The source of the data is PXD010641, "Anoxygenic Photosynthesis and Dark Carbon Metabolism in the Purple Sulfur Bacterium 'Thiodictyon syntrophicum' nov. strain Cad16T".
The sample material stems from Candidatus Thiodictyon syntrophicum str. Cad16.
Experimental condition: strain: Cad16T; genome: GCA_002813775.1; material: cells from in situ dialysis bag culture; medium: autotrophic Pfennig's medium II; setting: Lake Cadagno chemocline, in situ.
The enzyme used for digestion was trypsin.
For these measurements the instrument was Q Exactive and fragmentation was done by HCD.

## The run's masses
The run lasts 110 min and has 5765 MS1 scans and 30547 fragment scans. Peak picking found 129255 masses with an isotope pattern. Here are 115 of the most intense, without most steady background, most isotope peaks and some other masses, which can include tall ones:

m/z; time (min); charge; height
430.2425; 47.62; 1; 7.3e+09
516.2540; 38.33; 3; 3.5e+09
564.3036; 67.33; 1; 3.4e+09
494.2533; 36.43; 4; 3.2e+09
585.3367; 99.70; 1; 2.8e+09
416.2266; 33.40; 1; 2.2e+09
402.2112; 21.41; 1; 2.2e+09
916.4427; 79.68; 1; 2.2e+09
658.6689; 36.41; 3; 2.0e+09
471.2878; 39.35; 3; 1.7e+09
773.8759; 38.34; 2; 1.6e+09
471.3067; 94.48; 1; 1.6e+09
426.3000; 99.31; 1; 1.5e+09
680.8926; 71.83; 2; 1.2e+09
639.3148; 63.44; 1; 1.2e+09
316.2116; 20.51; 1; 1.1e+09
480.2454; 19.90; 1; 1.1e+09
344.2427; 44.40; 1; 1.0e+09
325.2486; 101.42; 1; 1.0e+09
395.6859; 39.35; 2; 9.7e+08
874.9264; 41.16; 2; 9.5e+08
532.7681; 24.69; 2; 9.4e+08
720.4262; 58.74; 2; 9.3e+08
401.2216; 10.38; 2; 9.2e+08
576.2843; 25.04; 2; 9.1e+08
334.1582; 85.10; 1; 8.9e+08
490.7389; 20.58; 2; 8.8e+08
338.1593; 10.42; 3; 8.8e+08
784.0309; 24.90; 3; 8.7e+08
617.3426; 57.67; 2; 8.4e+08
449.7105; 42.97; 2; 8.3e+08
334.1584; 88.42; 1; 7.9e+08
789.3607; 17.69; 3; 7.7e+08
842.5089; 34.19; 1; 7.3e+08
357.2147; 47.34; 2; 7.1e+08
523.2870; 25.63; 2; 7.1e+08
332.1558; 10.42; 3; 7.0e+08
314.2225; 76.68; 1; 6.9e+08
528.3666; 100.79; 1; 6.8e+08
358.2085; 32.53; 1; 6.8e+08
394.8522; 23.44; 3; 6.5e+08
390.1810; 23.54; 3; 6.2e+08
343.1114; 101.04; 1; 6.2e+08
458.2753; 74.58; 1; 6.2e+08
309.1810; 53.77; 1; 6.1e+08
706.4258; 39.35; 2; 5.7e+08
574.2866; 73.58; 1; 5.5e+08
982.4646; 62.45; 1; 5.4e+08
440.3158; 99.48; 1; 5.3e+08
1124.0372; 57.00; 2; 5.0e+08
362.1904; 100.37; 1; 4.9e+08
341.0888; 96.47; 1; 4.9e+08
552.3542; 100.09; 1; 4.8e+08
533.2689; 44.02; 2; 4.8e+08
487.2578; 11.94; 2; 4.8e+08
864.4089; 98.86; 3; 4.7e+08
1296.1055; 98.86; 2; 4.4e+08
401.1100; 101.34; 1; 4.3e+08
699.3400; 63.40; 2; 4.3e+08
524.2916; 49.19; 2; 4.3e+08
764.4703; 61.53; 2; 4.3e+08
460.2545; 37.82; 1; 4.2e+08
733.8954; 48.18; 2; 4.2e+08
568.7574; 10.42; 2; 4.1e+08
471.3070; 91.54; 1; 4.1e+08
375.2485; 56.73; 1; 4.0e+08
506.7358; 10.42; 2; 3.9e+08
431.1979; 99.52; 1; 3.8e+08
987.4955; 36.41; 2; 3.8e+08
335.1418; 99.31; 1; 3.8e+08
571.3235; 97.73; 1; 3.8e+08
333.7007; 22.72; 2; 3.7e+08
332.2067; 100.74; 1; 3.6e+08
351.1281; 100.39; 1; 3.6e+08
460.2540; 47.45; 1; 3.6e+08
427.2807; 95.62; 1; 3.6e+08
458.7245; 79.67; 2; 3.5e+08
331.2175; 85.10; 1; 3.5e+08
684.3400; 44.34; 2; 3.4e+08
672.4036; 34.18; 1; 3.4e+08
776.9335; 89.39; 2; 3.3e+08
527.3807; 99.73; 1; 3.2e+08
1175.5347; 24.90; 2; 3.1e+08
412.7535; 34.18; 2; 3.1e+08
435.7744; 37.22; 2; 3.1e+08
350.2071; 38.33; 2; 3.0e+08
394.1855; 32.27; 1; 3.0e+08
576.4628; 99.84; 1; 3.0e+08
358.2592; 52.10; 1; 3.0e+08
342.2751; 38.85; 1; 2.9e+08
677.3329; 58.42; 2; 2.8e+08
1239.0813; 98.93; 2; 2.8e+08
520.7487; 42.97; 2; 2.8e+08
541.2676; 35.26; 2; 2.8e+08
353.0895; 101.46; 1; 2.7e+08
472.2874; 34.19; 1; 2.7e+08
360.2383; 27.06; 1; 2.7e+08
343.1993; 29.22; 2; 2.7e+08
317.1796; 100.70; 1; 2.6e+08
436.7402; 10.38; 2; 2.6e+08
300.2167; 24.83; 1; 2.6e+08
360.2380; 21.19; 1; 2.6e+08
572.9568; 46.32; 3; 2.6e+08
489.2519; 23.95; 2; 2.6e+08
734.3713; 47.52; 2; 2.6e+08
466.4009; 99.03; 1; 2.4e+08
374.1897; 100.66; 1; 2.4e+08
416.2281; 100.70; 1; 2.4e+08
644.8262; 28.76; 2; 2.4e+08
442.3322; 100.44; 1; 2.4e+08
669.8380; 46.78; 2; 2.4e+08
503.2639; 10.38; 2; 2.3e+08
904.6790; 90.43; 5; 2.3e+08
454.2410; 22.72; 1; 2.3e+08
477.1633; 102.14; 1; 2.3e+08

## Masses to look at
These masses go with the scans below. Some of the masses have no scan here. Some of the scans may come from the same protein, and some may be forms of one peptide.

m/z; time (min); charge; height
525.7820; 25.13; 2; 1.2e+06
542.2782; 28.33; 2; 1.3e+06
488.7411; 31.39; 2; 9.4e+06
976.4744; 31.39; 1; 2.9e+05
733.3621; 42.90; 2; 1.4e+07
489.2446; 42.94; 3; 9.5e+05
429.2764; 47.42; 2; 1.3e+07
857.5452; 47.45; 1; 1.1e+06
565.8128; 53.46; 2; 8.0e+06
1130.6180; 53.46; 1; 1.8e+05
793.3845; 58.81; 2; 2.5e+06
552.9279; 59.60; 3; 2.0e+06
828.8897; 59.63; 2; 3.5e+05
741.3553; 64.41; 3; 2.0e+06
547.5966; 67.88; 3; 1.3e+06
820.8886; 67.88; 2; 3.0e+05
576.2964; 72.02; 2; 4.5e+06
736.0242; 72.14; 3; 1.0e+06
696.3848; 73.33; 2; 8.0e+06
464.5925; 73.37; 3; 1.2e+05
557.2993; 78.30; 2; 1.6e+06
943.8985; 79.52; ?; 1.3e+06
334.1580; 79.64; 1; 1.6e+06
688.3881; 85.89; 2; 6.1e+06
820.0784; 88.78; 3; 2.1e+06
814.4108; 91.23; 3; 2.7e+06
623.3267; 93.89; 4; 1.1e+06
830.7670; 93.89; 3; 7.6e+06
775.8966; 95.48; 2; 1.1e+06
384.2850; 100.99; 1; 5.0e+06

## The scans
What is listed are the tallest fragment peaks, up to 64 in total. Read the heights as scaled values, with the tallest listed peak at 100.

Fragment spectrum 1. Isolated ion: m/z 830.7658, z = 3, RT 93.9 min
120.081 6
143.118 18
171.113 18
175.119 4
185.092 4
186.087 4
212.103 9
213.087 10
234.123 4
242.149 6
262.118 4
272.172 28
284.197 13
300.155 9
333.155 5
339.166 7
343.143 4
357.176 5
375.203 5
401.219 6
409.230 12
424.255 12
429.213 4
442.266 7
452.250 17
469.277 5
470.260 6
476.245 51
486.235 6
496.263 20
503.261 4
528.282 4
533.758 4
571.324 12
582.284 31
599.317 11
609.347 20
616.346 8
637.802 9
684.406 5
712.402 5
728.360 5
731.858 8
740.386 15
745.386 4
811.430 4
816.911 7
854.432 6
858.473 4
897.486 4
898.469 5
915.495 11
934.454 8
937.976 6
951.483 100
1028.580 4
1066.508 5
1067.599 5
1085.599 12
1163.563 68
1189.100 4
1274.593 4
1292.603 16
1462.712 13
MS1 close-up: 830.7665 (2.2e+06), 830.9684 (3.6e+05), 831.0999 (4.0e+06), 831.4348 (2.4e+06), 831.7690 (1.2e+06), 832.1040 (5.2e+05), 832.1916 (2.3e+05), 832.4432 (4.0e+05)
Candidate sequences:
1) IGLANFLEGIGIEPDPNMLSHPR - very high
Source protein: Dissimilatory-type sulfite reductase subunit alpha (THSYN_22545, A0A2K8UCY6, Candidatus Thiodictyon)
Fragment annotation:
- 120.08: F immonium
- 143.12: a2
- 171.11: b2
- 175.12: y1
- 185.09: internal PD-28
- 186.09: internal AN
- 212.10: internal PN
- 213.09: internal PD
- 234.12: internal NF-28
- 242.15: internal GLA
- 262.12: internal NF
- 272.17: y2
- 284.20: b3
- 300.16: internal LEG
- 333.16: internal ANF
- 343.14: internal PNM
- 357.18: internal EGIG
- 375.20: internal NFL
- 409.23: y3
- 452.25: b5-17
- 469.28: b5
- 476.25: y8^2+
- 496.26: y4
- 533.76: y9^2+
- 582.28: y10^2+
- 599.32: b6-17
- 609.35: y5
- 616.35: b6
- 637.80: y11-18^2+
- 712.40: b7-17
- 731.86: y13^2+
- 740.39: y6
- 816.91: y15^2+
- 854.43: y7
- 858.47: b8
- 897.49: b9-18
- 898.47: b9-17
- 915.50: b9
- 934.45: y8-17
- 937.98: y17^2+
- 951.48: y8
- 1028.58: b10
- 1066.51: y9
- 1085.60: b11
- 1163.56: y10
- 1189.10: y22^2+
- 1274.59: y11-18
- 1292.60: y11
- 1462.71: y13

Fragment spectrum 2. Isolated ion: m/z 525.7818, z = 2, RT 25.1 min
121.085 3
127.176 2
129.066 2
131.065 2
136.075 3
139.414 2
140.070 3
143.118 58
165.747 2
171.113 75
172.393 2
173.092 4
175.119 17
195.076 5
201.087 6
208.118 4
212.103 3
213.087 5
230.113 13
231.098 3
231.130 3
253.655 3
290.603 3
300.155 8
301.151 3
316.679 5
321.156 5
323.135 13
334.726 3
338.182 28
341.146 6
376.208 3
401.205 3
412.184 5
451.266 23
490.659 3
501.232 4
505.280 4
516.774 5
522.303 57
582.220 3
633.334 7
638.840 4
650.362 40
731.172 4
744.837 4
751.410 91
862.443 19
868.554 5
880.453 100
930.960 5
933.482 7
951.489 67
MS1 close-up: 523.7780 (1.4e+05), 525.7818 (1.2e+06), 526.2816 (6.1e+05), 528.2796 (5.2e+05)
Candidate sequences:
1) VAETQAIYR - very high
Source protein: Transcriptional regulator (THSYN_07930, A0A2K8U5Q6, Candidatus Thiodictyon)
Fragment annotation:
- 136.08: Y immonium
- 143.12: a2
- 171.11: b2
- 173.09: internal AE-28
- 175.12: y1
- 201.09: internal AE
- 212.10: internal TQ-18
- 213.09: internal ET-18
- 230.11: internal TQ
- 231.10: internal ET
- 300.16: b3
- 301.15: internal TQA
- 321.16: y2-17
- 338.18: y2
- 376.21: y6^2+
- 401.21: b4
- 451.27: y3
- 505.28: y4-17
- 516.77: p-18^2+
- 522.30: y4
- 633.33: y5-17
- 650.36: y5
- 751.41: y6
- 862.44: y7-18
- 880.45: y7
- 933.48: y8-18
- 951.49: y8

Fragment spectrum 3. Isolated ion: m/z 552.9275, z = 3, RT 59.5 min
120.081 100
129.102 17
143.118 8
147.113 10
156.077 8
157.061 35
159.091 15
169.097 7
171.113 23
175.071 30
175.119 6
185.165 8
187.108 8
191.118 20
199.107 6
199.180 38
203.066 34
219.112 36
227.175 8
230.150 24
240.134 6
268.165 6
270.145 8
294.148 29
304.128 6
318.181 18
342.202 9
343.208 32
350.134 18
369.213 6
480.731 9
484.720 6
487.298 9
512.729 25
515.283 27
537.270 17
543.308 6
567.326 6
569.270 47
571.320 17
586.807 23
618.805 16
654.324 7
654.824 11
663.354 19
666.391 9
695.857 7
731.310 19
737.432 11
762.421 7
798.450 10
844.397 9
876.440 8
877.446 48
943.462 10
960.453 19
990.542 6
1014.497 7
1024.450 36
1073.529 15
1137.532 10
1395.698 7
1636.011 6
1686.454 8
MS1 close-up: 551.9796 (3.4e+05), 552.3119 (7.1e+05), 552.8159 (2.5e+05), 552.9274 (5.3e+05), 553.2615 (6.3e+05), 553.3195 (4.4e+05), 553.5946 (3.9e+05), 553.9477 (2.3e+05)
Candidate sequences:
1) SDFAVLGTWRDDM[+15.9949]K - very high
Source protein: Dissimilatory-type sulfite reductase subunit alpha (THSYN_22545, A0A2K8UCY6, Candidatus Thiodictyon)
Fragment annotation:
- 120.08: F immonium
- 129.10: y1-18
- 147.11: y1
- 159.09: W immonium
- 175.07: a2
- 203.07: b2
- 230.15: y2-64
- 294.15: y2
- 318.18: internal FAV
- 350.13: b3
- 480.73: y8-64^2+
- 512.73: y8^2+
- 537.27: y9-64^2+
- 569.27: y9^2+
- 586.81: y10-64^2+
- 618.81: y10^2+
- 654.32: y11^2+
- 654.82: y11^2+ 13C
- 960.45: y8-64
- 1024.45: y8
- 1073.53: y9-64
- 1137.53: y9

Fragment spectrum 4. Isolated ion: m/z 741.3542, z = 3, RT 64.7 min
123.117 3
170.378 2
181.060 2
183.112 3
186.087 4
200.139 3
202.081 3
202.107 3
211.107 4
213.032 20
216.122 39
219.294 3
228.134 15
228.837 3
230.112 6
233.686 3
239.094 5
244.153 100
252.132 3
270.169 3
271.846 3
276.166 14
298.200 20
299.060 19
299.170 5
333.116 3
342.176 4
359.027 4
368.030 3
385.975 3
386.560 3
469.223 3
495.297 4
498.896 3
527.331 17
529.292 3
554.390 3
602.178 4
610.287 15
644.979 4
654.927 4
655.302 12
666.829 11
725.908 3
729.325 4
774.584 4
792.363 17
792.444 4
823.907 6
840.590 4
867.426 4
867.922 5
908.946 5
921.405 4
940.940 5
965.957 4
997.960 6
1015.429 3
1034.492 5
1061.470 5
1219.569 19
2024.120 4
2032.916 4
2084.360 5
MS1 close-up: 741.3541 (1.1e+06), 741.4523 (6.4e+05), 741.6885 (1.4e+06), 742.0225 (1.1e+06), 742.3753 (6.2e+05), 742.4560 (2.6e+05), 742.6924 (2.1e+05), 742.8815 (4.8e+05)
Candidate sequences:
1) INNM[+15.9949]SNSLLGQLEHSYETR - very high
Source protein: Dissimilatory-type sulfite reductase subunit alpha (THSYN_22545, A0A2K8UCY6, Candidatus Thiodictyon)
Fragment annotation:
- 200.14: a2
- 211.11: b2-17
- 228.13: b2
- 276.17: y2
- 299.17: internal LGQ
- 342.18: b3
- 610.29: y10^2+
- 655.30: y5
- 666.83: y11^2+
- 792.36: y6
- 823.91: y14^2+
- 867.43: y15^2+
- 867.92: y15^2+ 13C
- 908.95: y16-64^2+
- 921.41: y7
- 940.94: y16^2+
- 965.96: y17-64^2+
- 997.96: y17^2+
- 1034.49: y8
- 1219.57: y10

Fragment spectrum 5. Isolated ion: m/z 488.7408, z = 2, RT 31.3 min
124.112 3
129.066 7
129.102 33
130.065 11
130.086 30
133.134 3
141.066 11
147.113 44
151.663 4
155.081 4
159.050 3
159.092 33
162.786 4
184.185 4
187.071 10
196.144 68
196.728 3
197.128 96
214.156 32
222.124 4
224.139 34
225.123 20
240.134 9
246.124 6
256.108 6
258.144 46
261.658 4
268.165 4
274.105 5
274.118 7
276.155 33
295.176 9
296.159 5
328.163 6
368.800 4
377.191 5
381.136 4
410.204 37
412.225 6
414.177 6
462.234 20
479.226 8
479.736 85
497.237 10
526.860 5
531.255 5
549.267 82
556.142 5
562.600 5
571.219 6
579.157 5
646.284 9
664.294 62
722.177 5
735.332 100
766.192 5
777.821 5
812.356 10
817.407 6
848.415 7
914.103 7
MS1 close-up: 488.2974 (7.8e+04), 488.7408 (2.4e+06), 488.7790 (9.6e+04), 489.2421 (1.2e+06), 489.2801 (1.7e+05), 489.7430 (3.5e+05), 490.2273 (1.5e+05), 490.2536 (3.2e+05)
Candidate sequences:
1) QLADSWEK - very high
Source protein: Dissimilatory-type sulfite reductase subunit alpha (THSYN_22545, A0A2K8UCY6, Candidatus Thiodictyon)
Fragment annotation:
- 129.10: y1-18
- 130.09: y1-17
- 147.11: y1
- 159.09: W immonium
- 187.07: internal AD
- 214.16: a2
- 224.14: b2-18
- 225.12: b2-17
- 246.12: internal SW-28
- 256.11: internal SW-18
- 258.14: y2-18
- 274.11: internal ADS
- 274.12: internal SW
- 276.16: y2
- 295.18: b3-18
- 296.16: b3-17
- 410.20: b4-18
- 462.23: y3
- 479.74: p-18^2+
- 497.24: b5-18
- 531.26: y4-18
- 549.27: y4
- 646.28: y5-18
- 664.29: y5
- 735.33: y6
- 812.36: b7-18
- 848.42: y7

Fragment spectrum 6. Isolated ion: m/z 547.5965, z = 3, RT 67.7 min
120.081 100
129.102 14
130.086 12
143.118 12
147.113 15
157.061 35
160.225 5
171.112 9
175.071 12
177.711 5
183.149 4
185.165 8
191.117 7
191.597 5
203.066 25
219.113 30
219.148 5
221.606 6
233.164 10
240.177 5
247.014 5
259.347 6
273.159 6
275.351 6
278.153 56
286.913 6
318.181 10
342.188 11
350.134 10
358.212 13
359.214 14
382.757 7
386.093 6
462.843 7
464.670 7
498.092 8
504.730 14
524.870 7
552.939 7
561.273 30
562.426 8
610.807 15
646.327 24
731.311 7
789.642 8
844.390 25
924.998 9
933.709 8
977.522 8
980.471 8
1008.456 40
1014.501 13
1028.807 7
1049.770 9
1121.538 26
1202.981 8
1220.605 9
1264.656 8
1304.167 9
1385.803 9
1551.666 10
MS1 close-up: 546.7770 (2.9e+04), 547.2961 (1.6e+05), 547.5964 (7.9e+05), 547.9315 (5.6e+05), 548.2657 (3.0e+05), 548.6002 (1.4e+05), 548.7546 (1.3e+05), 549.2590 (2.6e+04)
Against scan 3, the neutral mass is about 15.99 Da lighter. Shared peaks include that scan's b2, b3 and y1. Shifted by that mass, divided by the ion's charge: scan 3's y2 to 278.15, y8 to 1008.46, y8^2+ to 504.73, y9 to 1121.54, y9^2+ to 561.27.
Candidate sequences:
1) SDFAVLGTWRDDMK - very high
Source protein: Dissimilatory-type sulfite reductase subunit alpha (THSYN_22545, A0A2K8UCY6, Candidatus Thiodictyon)
Fragment annotation:
- 120.08: F immonium
- 129.10: y1-18
- 130.09: y1-17
- 143.12: internal AV-28
- 147.11: y1
- 171.11: internal AV
- 175.07: a2
- 191.12: internal FA-28
- 203.07: b2
- 219.11: internal FA
- 278.15: y2
- 318.18: internal FAV
- 350.13: b3
- 504.73: y8^2+
- 561.27: y9^2+
- 610.81: y10^2+
- 646.33: y11^2+
- 1008.46: y8
- 1121.54: y9
- 1220.61: y10

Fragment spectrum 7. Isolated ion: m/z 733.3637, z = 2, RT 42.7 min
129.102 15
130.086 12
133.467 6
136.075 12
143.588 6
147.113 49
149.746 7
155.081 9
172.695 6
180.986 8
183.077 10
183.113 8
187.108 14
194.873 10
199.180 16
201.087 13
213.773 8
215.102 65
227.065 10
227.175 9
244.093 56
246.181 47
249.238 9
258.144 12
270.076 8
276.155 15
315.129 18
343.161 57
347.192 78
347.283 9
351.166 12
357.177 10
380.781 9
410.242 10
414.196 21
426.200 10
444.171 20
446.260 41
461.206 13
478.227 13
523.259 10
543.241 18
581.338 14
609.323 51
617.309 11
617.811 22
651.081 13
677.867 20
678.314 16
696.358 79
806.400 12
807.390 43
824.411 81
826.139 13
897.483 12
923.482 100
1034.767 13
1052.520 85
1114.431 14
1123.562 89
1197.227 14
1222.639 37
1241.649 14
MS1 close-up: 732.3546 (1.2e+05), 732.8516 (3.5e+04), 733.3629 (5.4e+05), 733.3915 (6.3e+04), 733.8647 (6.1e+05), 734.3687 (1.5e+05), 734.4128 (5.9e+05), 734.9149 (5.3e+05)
Candidate sequences:
1) VDQAEVQSYVAEK - very high
Source protein: Dissimilatory-type sulfite reductase subunit alpha (THSYN_22545, A0A2K8UCY6, Candidatus Thiodictyon)
Fragment annotation:
- 129.10: y1-18
- 130.09: y1-17
- 136.08: Y immonium
- 147.11: y1
- 183.08: internal AE-18
- 187.11: a2
- 201.09: internal AE
- 215.10: b2
- 244.09: internal DQ
- 258.14: y2-18
- 276.16: y2
- 315.13: internal DQA
- 343.16: b3
- 347.19: y3
- 357.18: internal EVQ
- 414.20: b4
- 444.17: internal DQAE
- 446.26: y4
- 478.23: internal VQSY
- 543.24: b5
- 609.32: y5
- 617.31: y11-18^2+
- 696.36: y6
- 806.40: y7-18
- 807.39: y7-17
- 824.41: y7
- 923.48: y8
- 1052.52: y9
- 1123.56: y10

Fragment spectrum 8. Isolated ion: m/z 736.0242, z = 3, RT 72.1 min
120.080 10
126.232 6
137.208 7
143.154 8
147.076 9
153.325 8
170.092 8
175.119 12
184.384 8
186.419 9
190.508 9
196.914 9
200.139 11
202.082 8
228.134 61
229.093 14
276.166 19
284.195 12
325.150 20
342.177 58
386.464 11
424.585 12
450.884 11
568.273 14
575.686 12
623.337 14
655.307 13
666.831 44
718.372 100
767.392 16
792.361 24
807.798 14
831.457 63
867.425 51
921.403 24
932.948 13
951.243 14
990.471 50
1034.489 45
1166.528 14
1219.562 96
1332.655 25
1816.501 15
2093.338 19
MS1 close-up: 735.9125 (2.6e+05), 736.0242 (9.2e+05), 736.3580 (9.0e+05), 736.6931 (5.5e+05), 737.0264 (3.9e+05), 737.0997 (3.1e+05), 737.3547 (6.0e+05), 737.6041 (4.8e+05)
Relative to scan 4, this peptide measures about 15.99 Da lighter. The peaks in common include scan 4's y2, y5, y6, y7, y8, y10, y11^2+ and y15^2+. Moved by the same mass, divided by the ion's charge: that scan's y16^2+ to 932.95.
Candidate sequences:
1) INNMSNSLLGQLEHSYETR - very high
Source protein: Dissimilatory-type sulfite reductase subunit alpha (THSYN_22545, A0A2K8UCY6, Candidatus Thiodictyon)
Fragment annotation:
- 175.12: y1
- 200.14: a2
- 202.08: internal SN
- 228.13: b2
- 229.09: internal NN
- 276.17: y2
- 284.20: internal LLG
- 325.15: b3-17
- 342.18: b3
- 568.27: y4
- 655.31: y5
- 666.83: y11^2+
- 792.36: y6
- 867.43: y15^2+
- 921.40: y7
- 932.95: y16^2+
- 1034.49: y8
- 1219.56: y10
- 1332.66: y11

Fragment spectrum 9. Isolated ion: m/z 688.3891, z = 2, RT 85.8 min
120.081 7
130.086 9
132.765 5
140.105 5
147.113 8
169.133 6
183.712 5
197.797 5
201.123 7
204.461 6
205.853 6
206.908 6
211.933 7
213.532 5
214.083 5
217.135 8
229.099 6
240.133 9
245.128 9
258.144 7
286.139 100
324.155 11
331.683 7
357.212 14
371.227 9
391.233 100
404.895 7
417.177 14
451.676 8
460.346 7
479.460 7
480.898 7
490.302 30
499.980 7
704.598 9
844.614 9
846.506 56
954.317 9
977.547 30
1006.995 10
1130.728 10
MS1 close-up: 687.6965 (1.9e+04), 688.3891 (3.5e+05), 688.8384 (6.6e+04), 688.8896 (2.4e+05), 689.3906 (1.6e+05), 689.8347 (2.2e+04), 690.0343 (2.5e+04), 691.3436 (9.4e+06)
Candidate sequences:
1) IGDLMGTVVVPFK - very high
Source protein: Dissimilatory-type sulfite reductase subunit alpha (THSYN_22545, A0A2K8UCY6, Candidatus Thiodictyon)
Fragment annotation:
- 120.08: F immonium
- 130.09: y1-17
- 147.11: y1
- 201.12: internal TV
- 217.14: internal PF-28
- 245.13: internal PF
- 258.14: a3
- 286.14: b3
- 357.21: internal GTVV
- 391.23: y3
- 417.18: internal GDLM
- 490.30: y4
- 846.51: y8
- 977.55: y9

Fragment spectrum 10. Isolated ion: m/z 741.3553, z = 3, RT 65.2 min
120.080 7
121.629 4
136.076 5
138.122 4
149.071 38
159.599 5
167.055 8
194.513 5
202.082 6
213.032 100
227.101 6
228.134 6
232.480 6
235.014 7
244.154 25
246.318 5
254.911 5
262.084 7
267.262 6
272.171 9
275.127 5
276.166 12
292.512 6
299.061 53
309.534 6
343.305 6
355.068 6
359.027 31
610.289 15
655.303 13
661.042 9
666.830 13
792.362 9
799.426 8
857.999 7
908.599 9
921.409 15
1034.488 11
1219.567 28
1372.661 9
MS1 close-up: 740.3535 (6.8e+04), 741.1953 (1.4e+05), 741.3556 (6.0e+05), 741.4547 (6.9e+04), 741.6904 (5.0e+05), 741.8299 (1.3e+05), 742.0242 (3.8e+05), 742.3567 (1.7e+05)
Same precursor as scan 4. Shared peaks include scan 4's y2, y5, y6, y7, y8, y10, y10^2+ and y11^2+.
Candidate sequences:
1) INNM[+15.9949]SNSLLGQLEHSYETR - high
Source protein: Dissimilatory-type sulfite reductase subunit alpha (THSYN_22545, A0A2K8UCY6, Candidatus Thiodictyon)
Fragment annotation:
- 136.08: Y immonium
- 228.13: b2
- 276.17: y2
- 610.29: y10^2+
- 655.30: y5
- 666.83: y11^2+
- 792.36: y6
- 921.41: y7
- 1034.49: y8
- 1219.57: y10

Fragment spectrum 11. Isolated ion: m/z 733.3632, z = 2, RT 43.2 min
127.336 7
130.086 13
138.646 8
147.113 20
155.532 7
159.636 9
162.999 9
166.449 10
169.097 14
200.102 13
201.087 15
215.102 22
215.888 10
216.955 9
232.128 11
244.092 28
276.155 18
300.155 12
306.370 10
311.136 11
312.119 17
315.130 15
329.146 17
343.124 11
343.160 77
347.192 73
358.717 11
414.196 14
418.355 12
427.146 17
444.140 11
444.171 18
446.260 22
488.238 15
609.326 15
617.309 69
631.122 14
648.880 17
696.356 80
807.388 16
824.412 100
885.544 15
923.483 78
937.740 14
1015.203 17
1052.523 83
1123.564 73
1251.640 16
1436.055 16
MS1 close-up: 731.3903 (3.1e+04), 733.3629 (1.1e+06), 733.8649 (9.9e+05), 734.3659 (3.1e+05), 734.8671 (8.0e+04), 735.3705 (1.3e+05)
The same precursor as scan 7. Recurring here: scan 7's y3, y4, y5, y6, y7, y8, y9 and y10.
Candidate sequences:
1) VDQAEVQSYVAEK - very high
Source protein: Dissimilatory-type sulfite reductase subunit alpha (THSYN_22545, A0A2K8UCY6, Candidatus Thiodictyon)
Fragment annotation:
- 130.09: y1-17
- 147.11: y1
- 200.10: internal QA
- 201.09: internal AE
- 215.10: b2
- 244.09: internal DQ
- 276.16: y2
- 300.16: internal AEV
- 311.14: internal QAE-18
- 315.13: internal DQA
- 329.15: internal QAE
- 343.16: b3
- 347.19: y3
- 414.20: b4
- 444.17: internal DQAE
- 446.26: y4
- 609.33: y5
- 617.31: y11-18^2+
- 696.36: y6
- 807.39: y7-17
- 824.41: y7
- 923.48: y8
- 1052.52: y9
- 1123.56: y10

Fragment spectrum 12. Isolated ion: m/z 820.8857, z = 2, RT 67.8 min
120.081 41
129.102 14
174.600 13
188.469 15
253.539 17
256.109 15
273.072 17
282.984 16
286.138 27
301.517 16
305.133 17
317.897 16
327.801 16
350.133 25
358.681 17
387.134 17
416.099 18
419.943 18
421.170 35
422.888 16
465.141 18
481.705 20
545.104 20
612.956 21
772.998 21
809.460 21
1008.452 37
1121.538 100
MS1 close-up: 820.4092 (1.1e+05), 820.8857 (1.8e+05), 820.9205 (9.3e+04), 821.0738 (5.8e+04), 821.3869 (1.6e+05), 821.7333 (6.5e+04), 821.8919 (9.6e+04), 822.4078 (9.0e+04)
Same neutral mass as scan 6, at another charge and at about the same time. Shared peaks include that scan's b3, y8 and y9.
Candidate sequences:
1) SDFAVLGTWRDDMK - high
Source protein: Dissimilatory-type sulfite reductase subunit alpha (THSYN_22545, A0A2K8UCY6, Candidatus Thiodictyon)
Fragment annotation:
- 120.08: F immonium
- 129.10: y1-18
- 350.13: b3
- 421.17: b4
- 1008.45: y8
- 1121.54: y9

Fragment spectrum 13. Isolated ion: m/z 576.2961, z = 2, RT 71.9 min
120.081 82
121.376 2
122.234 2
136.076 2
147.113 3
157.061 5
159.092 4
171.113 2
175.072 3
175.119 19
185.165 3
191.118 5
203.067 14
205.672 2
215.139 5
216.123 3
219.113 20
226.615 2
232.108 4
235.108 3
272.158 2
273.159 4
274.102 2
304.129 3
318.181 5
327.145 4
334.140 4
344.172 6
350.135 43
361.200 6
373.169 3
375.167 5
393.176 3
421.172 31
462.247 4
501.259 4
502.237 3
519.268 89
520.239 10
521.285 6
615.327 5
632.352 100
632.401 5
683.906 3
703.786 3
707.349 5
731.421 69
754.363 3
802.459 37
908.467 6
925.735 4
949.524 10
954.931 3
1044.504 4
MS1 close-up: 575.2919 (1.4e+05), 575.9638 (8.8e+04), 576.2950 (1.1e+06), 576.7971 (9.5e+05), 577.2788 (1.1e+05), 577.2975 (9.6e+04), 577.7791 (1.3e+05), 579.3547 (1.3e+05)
Relative to scan 12, this peptide measures about 489.18 Da lighter. Shared peaks include scan 12's b3 and b4. Shifted by that mass: that scan's y8 to 519.27 (y4 here), y9 to 632.35 (y5 here).
Candidate sequences:
1) SDFAVLGTWR - very high
Source protein: Dissimilatory-type sulfite reductase subunit alpha (THSYN_22545, A0A2K8UCY6, Candidatus Thiodictyon)
Fragment annotation:
- 120.08: F immonium
- 159.09: W immonium
- 171.11: internal AV
- 175.07: a2
- 175.12: y1
- 191.12: internal FA-28
- 203.07: b2
- 219.11: internal FA
- 272.16: internal LGT
- 318.18: internal FAV
- 334.14: internal DFA
- 344.17: y2-17
- 350.14: b3
- 361.20: y2
- 393.18: a4
- 421.17: b4
- 462.25: y3
- 501.26: y4-18
- 519.27: y4
- 520.24: b5
- 615.33: y5-17
- 632.35: y5
- 731.42: y6
- 802.46: y7
- 949.52: y8

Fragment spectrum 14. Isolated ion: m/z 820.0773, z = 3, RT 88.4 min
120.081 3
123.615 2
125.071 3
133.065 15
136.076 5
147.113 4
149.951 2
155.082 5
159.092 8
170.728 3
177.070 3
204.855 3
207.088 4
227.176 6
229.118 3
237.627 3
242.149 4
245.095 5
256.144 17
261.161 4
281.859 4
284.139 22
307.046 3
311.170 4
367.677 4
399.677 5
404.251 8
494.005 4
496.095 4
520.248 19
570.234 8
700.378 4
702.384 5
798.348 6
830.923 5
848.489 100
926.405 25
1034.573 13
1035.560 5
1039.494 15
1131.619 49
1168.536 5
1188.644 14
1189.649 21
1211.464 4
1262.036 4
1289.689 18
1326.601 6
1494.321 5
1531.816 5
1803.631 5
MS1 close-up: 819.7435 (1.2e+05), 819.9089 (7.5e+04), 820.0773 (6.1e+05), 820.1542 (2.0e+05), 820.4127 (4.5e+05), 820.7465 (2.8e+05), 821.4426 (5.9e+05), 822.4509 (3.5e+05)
Candidate sequences:
1) HSTPM[+15.9949]LDQLETGPWPSFISGIK isolated at M+1 - very high
Source protein: Dissimilatory-type sulfite reductase subunit alpha (THSYN_22545, A0A2K8UCY6, Candidatus Thiodictyon)
Fragment annotation:
- 120.08: F immonium
- 147.11: y1
- 155.08: internal GP
- 159.09: W immonium
- 207.09: b2-18
- 229.12: internal LD
- 242.15: internal QL
- 245.10: internal PM[+15.9949]
- 256.14: internal PW-28
- 261.16: internal FI
- 284.14: internal PW
- 399.68: b7^2+
- 404.25: y4
- 520.25: b9^2+
- 570.23: b5
- 798.35: b7
- 848.49: y8
- 926.41: b8
- 1034.57: y9
- 1039.49: b9
- 1131.62: y10
- 1168.54: b10
- 1188.64: y11
- 1189.65: y11 13C
- 1289.69: y12
- 1326.60: b12
- 1531.82: y14

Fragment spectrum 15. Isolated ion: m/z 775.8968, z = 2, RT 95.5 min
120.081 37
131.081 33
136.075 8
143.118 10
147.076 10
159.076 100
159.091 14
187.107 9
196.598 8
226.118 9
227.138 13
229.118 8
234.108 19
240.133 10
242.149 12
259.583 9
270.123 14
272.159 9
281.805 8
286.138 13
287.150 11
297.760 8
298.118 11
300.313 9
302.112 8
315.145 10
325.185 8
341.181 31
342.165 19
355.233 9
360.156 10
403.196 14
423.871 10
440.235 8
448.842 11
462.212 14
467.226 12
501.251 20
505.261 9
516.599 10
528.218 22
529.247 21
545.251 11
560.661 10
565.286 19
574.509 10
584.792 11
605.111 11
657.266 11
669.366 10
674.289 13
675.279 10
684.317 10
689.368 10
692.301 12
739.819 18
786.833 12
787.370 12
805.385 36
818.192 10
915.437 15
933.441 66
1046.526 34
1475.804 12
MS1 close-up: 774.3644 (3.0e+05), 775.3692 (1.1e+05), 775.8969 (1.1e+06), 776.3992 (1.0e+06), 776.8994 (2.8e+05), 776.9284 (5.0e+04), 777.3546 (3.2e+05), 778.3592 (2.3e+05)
Candidate sequences:
1) QWFTELQITGISAG - very high
Source protein: Large ribosomal subunit protein bL21 (rplU, A0A2K8UDU7, Candidatus Thiodictyon)
Fragment annotation:
- 120.08: F immonium
- 147.08: y2
- 159.09: W immonium
- 234.11: y3
- 272.16: internal ITG
- 287.15: a2
- 298.12: b2-17
- 315.15: b2
- 355.23: internal LQI
- 462.21: b3
- 505.26: y6
- 545.25: b4-18
- 674.29: b5-18
- 675.28: b5-17
- 692.30: b5
- 787.37: b6-18
- 805.39: b6
- 915.44: b7-18
- 933.44: b7
- 1046.53: b8

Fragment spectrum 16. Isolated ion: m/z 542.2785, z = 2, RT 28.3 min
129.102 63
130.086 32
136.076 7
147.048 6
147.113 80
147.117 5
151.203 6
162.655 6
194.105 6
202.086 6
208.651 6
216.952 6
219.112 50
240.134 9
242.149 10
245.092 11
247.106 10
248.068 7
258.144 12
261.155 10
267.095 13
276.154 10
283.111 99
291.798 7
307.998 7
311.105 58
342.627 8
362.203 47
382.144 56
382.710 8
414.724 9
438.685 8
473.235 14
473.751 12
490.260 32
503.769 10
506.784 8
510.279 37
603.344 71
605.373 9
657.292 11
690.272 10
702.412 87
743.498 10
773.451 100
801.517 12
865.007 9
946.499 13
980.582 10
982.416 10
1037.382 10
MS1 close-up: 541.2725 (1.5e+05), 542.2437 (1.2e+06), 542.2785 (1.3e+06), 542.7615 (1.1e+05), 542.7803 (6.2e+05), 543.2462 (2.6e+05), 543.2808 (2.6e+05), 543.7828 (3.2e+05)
Candidate sequences:
1) M[+15.9949]YAVIQTGGK - very high
Source protein: Large ribosomal subunit protein bL21 (rplU, A0A2K8UDU7, Candidatus Thiodictyon)
Fragment annotation:
- 129.10: y1-18
- 130.09: y1-17
- 136.08: Y immonium
- 147.11: y1
- 242.15: internal IQ
- 247.11: b2-64
- 261.16: y3
- 283.11: a2
- 311.11: b2
- 362.20: y4
- 382.14: b3
- 473.24: y5-17
- 490.26: y5
- 510.28: p-64^2+
- 603.34: y6
- 702.41: y7
- 773.45: y8

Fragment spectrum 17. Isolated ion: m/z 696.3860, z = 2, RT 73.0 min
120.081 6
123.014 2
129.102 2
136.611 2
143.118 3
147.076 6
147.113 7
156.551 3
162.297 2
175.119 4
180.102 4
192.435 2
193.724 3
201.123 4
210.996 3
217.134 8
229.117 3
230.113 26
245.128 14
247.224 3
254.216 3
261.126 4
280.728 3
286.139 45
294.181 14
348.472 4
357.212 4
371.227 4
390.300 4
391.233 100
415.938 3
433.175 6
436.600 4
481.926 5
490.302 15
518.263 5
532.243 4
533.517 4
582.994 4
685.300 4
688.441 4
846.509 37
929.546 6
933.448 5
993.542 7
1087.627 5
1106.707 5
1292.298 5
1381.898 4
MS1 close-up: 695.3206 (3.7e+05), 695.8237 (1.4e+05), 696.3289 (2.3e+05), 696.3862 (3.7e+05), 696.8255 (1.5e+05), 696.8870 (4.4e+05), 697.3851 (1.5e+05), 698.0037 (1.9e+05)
Relative to scan 9, this peptide measures about 15.99 Da heavier. Shared peaks include scan 9's b3, y1, y3, y4 and y8. Shifted by that mass: scan 9's y9 to 993.54.
Candidate sequences:
1) IGDLM[+15.9949]GTVVVPFK - very high
Source protein: Dissimilatory-type sulfite reductase subunit alpha (THSYN_22545, A0A2K8UCY6, Candidatus Thiodictyon)
Fragment annotation:
- 120.08: F immonium
- 129.10: y1-18
- 143.12: a2
- 147.11: y1
- 201.12: internal TV
- 217.13: internal PF-28
- 229.12: internal DL
- 245.13: internal PF
- 261.13: internal LM[+15.9949]
- 286.14: b3
- 294.18: y2
- 357.21: internal GTVV
- 391.23: y3
- 433.18: internal GDLM[+15.9949]
- 490.30: y4
- 688.44: y6
- 846.51: y8
- 929.55: y9-64
- 993.54: y9

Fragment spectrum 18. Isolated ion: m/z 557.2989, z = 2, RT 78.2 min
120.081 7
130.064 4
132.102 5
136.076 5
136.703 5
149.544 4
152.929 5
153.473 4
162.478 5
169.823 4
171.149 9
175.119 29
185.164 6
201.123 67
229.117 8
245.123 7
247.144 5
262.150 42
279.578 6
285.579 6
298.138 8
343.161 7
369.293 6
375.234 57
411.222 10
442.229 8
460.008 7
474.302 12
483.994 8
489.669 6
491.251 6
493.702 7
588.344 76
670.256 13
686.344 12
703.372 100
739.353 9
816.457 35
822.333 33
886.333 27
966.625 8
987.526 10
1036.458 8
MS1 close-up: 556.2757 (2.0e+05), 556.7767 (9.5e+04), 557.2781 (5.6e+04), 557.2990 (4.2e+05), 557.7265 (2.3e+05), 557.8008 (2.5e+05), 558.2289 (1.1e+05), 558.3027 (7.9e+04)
Candidate sequences:
1) [-17.0265]-QSVLDNVISR - very high
Source protein: Dissimilatory-type sulfite reductase subunit alpha (THSYN_22545, A0A2K8UCY6, Candidatus Thiodictyon)
Fragment annotation:
- 175.12: y1
- 201.12: internal IS
- 229.12: internal LD
- 245.12: y2-17
- 262.15: y2
- 298.14: b3
- 343.16: internal LDN
- 375.23: y3
- 411.22: b4
- 442.23: internal VLDN
- 474.30: y4
- 588.34: y5
- 686.34: y6-17
- 703.37: y6
- 739.35: b7
- 816.46: y7

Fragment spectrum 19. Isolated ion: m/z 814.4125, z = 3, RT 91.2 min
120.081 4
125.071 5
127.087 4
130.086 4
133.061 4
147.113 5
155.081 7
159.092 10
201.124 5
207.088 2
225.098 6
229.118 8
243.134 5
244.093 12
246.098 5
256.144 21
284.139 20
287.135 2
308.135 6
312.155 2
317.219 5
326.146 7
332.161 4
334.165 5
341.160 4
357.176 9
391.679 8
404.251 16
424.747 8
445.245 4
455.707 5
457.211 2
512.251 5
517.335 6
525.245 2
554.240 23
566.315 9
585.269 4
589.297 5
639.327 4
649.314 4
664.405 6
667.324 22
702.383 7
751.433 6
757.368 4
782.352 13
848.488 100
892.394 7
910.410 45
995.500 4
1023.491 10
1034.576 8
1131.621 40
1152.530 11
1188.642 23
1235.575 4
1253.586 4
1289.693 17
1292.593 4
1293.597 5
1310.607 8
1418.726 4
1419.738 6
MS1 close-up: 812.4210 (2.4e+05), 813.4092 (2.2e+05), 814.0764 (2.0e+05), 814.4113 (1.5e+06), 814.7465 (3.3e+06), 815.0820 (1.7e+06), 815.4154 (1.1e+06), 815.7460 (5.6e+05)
Candidate sequences:
1) HSTPMLDQLETGPWPSFISGIK - very high
Source protein: Dissimilatory-type sulfite reductase subunit alpha (THSYN_22545, A0A2K8UCY6, Candidatus Thiodictyon)
Fragment annotation:
- 120.08: F immonium
- 127.09: internal GP-28
- 130.09: y1-17
- 147.11: y1
- 155.08: internal GP
- 159.09: W immonium
- 201.12: internal IS
- 207.09: b2-18
- 225.10: b2
- 229.12: internal LD
- 243.13: internal LE
- 244.09: internal DQ
- 256.14: internal PW-28
- 284.14: internal PW
- 308.14: b3-18
- 317.22: y3
- 326.15: b3
- 332.16: internal PSF
- 334.17: b6^2+
- 341.16: internal GPW
- 357.18: internal LDQ
- 391.68: b7^2+
- 404.25: y4
- 424.75: y8^2+
- 445.25: internal PSFI
- 455.71: b8^2+
- 457.21: internal PMLD
- 512.25: b9^2+
- 517.34: y5
- 554.24: b5
- 566.32: y10^2+
- 585.27: internal PMLDQ
- 589.30: internal PSFISG
- 639.33: a6
- 649.31: b6-18
- 664.41: y6
- 667.32: b6
- 751.43: y7
- 782.35: b7
- 848.49: y8
- 892.39: b8-18
- 910.41: b8
- 995.50: a9
- 1023.49: b9
- 1034.58: y9
- 1131.62: y10
- 1152.53: b10
- 1188.64: y11
- 1235.58: b11-18
- 1253.59: b11
- 1289.69: y12
- 1292.59: b12-18
- 1293.60: b12-18 13C
- 1310.61: b12
- 1418.73: y13
- 1419.74: y13 13C

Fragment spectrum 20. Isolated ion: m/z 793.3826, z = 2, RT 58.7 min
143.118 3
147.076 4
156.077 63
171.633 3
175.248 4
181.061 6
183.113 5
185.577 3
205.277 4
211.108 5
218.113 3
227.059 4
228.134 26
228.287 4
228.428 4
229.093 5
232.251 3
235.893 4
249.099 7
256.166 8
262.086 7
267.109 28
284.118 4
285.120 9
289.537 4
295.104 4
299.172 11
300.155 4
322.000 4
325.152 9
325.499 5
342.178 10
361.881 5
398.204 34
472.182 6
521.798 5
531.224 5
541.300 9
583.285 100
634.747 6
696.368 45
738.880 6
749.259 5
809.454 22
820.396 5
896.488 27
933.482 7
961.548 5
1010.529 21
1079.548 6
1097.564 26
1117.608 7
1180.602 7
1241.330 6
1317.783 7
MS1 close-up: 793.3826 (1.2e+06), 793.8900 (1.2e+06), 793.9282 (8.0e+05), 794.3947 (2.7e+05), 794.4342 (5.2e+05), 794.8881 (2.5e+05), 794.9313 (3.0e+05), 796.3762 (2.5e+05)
Against scan 4, the neutral mass is about 636.29 Da lighter. Recurring here: that scan's b2 and b3. Moved by the same mass: that scan's y6 to 156.08 (y1 here), y7 to 285.12 (y2 here), y8 to 398.20 (y3 here), y10 to 583.29 (y5 here).
Candidate sequences:
1) INNM[+15.9949]SNSLLGQLEH - very high
Source protein: Dissimilatory-type sulfite reductase subunit alpha (THSYN_22545, A0A2K8UCY6, Candidatus Thiodictyon)
Fragment annotation:
- 156.08: y1
- 211.11: b2-17
- 228.13: b2
- 229.09: internal NN
- 262.09: internal NM[+15.9949]
- 267.11: y2-18
- 285.12: y2
- 299.17: internal LGQ
- 325.15: b3-17
- 342.18: b3
- 398.20: y3
- 472.18: b4-17
- 583.29: y5
- 696.37: y6
- 809.45: y7
- 896.49: y8
- 1010.53: y9
- 1079.55: y10-18
- 1097.56: y10
- 1180.60: y11-64

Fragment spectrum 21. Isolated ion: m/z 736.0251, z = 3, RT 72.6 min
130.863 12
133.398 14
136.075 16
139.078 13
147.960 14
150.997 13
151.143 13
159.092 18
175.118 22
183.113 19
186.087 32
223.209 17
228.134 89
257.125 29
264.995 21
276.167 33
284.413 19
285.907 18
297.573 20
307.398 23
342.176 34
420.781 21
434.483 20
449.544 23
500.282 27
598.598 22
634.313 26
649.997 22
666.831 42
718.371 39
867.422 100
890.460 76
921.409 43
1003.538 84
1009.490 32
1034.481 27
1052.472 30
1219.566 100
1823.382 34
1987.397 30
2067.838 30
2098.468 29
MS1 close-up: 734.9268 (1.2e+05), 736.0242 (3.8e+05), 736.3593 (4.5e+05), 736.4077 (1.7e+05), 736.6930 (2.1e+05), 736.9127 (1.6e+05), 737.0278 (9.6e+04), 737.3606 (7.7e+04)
The same precursor as scan 8. Recurring here: that scan's b3, y1, y2, y7, y8, y10, y11^2+ and y15^2+.
Candidate sequences:
1) INNMSNSLLGQLEHSYETR - very high
Source protein: Dissimilatory-type sulfite reductase subunit alpha (THSYN_22545, A0A2K8UCY6, Candidatus Thiodictyon)
Fragment annotation:
- 136.08: Y immonium
- 175.12: y1
- 228.13: b2
- 276.17: y2
- 342.18: b3
- 666.83: y11^2+
- 867.42: y15^2+
- 921.41: y7
- 1034.48: y8
- 1219.57: y10

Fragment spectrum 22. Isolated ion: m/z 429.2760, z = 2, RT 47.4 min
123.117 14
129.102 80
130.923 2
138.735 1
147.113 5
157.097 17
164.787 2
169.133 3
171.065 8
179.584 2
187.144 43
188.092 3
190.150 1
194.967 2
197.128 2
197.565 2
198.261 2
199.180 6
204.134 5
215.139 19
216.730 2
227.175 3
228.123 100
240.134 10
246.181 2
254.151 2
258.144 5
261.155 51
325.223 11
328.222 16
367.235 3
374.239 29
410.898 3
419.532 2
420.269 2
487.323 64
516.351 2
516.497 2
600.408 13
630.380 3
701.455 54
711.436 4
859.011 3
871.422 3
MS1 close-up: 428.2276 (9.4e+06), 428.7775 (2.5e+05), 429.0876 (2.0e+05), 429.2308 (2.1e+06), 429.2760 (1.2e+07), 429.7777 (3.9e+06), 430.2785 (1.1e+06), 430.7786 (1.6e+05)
Candidate sequences:
1) GVTILIGGK - very high
Source protein: Dissimilatory-type sulfite reductase subunit alpha (THSYN_22545, A0A2K8UCY6, Candidatus Thiodictyon)
Fragment annotation:
- 129.10: a2
- 147.11: y1
- 157.10: b2
- 187.14: internal TI-28
- 197.13: internal TI-18
- 199.18: internal IL-28
- 204.13: y2
- 215.14: internal TI
- 227.18: internal IL
- 240.13: b3-18
- 258.14: b3
- 261.16: y3
- 328.22: internal TIL
- 374.24: y4
- 420.27: p-18^2+
- 487.32: y5
- 600.41: y6
- 701.46: y7
- 711.44: b8

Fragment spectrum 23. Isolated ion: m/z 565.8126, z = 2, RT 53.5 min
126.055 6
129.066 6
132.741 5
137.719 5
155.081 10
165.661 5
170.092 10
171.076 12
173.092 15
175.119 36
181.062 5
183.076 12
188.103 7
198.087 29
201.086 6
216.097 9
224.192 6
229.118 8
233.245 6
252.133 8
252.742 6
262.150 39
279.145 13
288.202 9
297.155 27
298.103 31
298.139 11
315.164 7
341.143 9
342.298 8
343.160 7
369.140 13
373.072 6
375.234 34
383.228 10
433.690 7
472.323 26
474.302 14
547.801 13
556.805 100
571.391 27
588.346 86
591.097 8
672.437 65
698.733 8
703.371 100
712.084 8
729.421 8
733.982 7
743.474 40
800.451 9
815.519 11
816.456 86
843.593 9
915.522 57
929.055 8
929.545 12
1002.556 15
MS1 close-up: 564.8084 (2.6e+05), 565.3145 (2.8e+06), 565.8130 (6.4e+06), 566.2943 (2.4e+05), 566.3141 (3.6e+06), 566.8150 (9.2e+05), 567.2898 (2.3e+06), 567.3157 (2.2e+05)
Compared with scan 18, the neutral mass is about 17.03 Da heavier. Shared peaks include scan 18's y1, y2, y3, y4, y5, y6 and y7. Shifted by that mass: that scan's b3 to 315.16.
Candidate sequences:
1) QSVLDNVISR - very high
Source protein: Dissimilatory-type sulfite reductase subunit alpha (THSYN_22545, A0A2K8UCY6, Candidatus Thiodictyon)
Fragment annotation:
- 175.12: y1
- 188.10: a2
- 198.09: b2-18
- 216.10: b2
- 229.12: internal LD
- 262.15: y2
- 297.16: b3-18
- 298.14: b3-17
- 315.16: b3
- 343.16: internal LDN
- 375.23: y3
- 474.30: y4
- 556.81: p-18^2+
- 588.35: y5
- 703.37: y6
- 816.46: y7
- 915.52: y8
- 1002.56: y9

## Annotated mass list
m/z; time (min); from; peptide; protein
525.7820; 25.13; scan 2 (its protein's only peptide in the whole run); VAETQAIYR; Transcriptional regulator (A0A2K8U5Q6) (rests on one peptide)
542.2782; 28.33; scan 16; M[+15.9949]YAVIQTGGK; rplU
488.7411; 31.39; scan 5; QLADSWEK; Dissimilatory-type sulfite reductase subunit alpha (A0A2K8UCY6)
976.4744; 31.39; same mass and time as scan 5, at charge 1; QLADSWEK; Dissimilatory-type sulfite reductase subunit alpha (A0A2K8UCY6)
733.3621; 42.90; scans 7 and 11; VDQAEVQSYVAEK; Dissimilatory-type sulfite reductase subunit alpha (A0A2K8UCY6)
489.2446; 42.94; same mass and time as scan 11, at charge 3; VDQAEVQSYVAEK; Dissimilatory-type sulfite reductase subunit alpha (A0A2K8UCY6)
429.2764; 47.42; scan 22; GVTILIGGK; Dissimilatory-type sulfite reductase subunit alpha (A0A2K8UCY6)
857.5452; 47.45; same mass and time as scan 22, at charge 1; GVTILIGGK; Dissimilatory-type sulfite reductase subunit alpha (A0A2K8UCY6)
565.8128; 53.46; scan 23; QSVLDNVISR; Dissimilatory-type sulfite reductase subunit alpha (A0A2K8UCY6)
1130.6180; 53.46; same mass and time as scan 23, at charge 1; QSVLDNVISR; Dissimilatory-type sulfite reductase subunit alpha (A0A2K8UCY6)
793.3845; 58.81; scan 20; INNM[+15.9949]SNSLLGQLEH; Dissimilatory-type sulfite reductase subunit alpha (A0A2K8UCY6)
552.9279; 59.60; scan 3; SDFAVLGTWRDDM[+15.9949]K; Dissimilatory-type sulfite reductase subunit alpha (A0A2K8UCY6)
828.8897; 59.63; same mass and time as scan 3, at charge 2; SDFAVLGTWRDDM[+15.9949]K; Dissimilatory-type sulfite reductase subunit alpha (A0A2K8UCY6)
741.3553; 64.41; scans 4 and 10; INNM[+15.9949]SNSLLGQLEHSYETR; Dissimilatory-type sulfite reductase subunit alpha (A0A2K8UCY6)
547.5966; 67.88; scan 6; SDFAVLGTWRDDMK; Dissimilatory-type sulfite reductase subunit alpha (A0A2K8UCY6)
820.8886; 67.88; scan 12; SDFAVLGTWRDDMK; Dissimilatory-type sulfite reductase subunit alpha (A0A2K8UCY6)
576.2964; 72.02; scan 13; SDFAVLGTWR; Dissimilatory-type sulfite reductase subunit alpha (A0A2K8UCY6)
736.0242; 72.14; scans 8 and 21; INNMSNSLLGQLEHSYETR; Dissimilatory-type sulfite reductase subunit alpha (A0A2K8UCY6)
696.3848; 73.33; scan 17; IGDLM[+15.9949]GTVVVPFK; Dissimilatory-type sulfite reductase subunit alpha (A0A2K8UCY6)
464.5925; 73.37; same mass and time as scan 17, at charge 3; IGDLM[+15.9949]GTVVVPFK; Dissimilatory-type sulfite reductase subunit alpha (A0A2K8UCY6)
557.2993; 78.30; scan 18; [-17.0265]-QSVLDNVISR; Dissimilatory-type sulfite reductase subunit alpha (A0A2K8UCY6)
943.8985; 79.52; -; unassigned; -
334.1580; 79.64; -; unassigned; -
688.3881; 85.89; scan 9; IGDLMGTVVVPFK; Dissimilatory-type sulfite reductase subunit alpha (A0A2K8UCY6)
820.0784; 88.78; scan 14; HSTPM[+15.9949]LDQLETGPWPSFISGIK isolated at M+1; Dissimilatory-type sulfite reductase subunit alpha (A0A2K8UCY6)
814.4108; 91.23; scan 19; HSTPMLDQLETGPWPSFISGIK; Dissimilatory-type sulfite reductase subunit alpha (A0A2K8UCY6)
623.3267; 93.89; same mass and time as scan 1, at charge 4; IGLANFLEGIGIEPDPNMLSHPR; Dissimilatory-type sulfite reductase subunit alpha (A0A2K8UCY6)
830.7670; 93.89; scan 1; IGLANFLEGIGIEPDPNMLSHPR; Dissimilatory-type sulfite reductase subunit alpha (A0A2K8UCY6)
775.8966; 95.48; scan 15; QWFTELQITGISAG; rplU
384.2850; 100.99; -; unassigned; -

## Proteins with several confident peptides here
- Scans 1, 3, 4, 5, 6, 7, 8, 9, 10, 11, 12, 13, 14, 17, 18, 19, 20, 21, 22 and 23: 11 peptides of Dissimilatory-type sulfite reductase subunit alpha (THSYN_22545, A0A2K8UCY6, Candidatus Thiodictyon). These scans cover residues 6-27, 38-56, 111-118, 225-251, 254-263, 305-313, 318-330 and 369-391 of its 417 residues.
- Scans 15 and 16: 2 peptides of Large ribosomal subunit protein bL21 (rplU, A0A2K8UDU7, Candidatus Thiodictyon). These scans cover residues 1-10 and 91-104 of its 104 residues.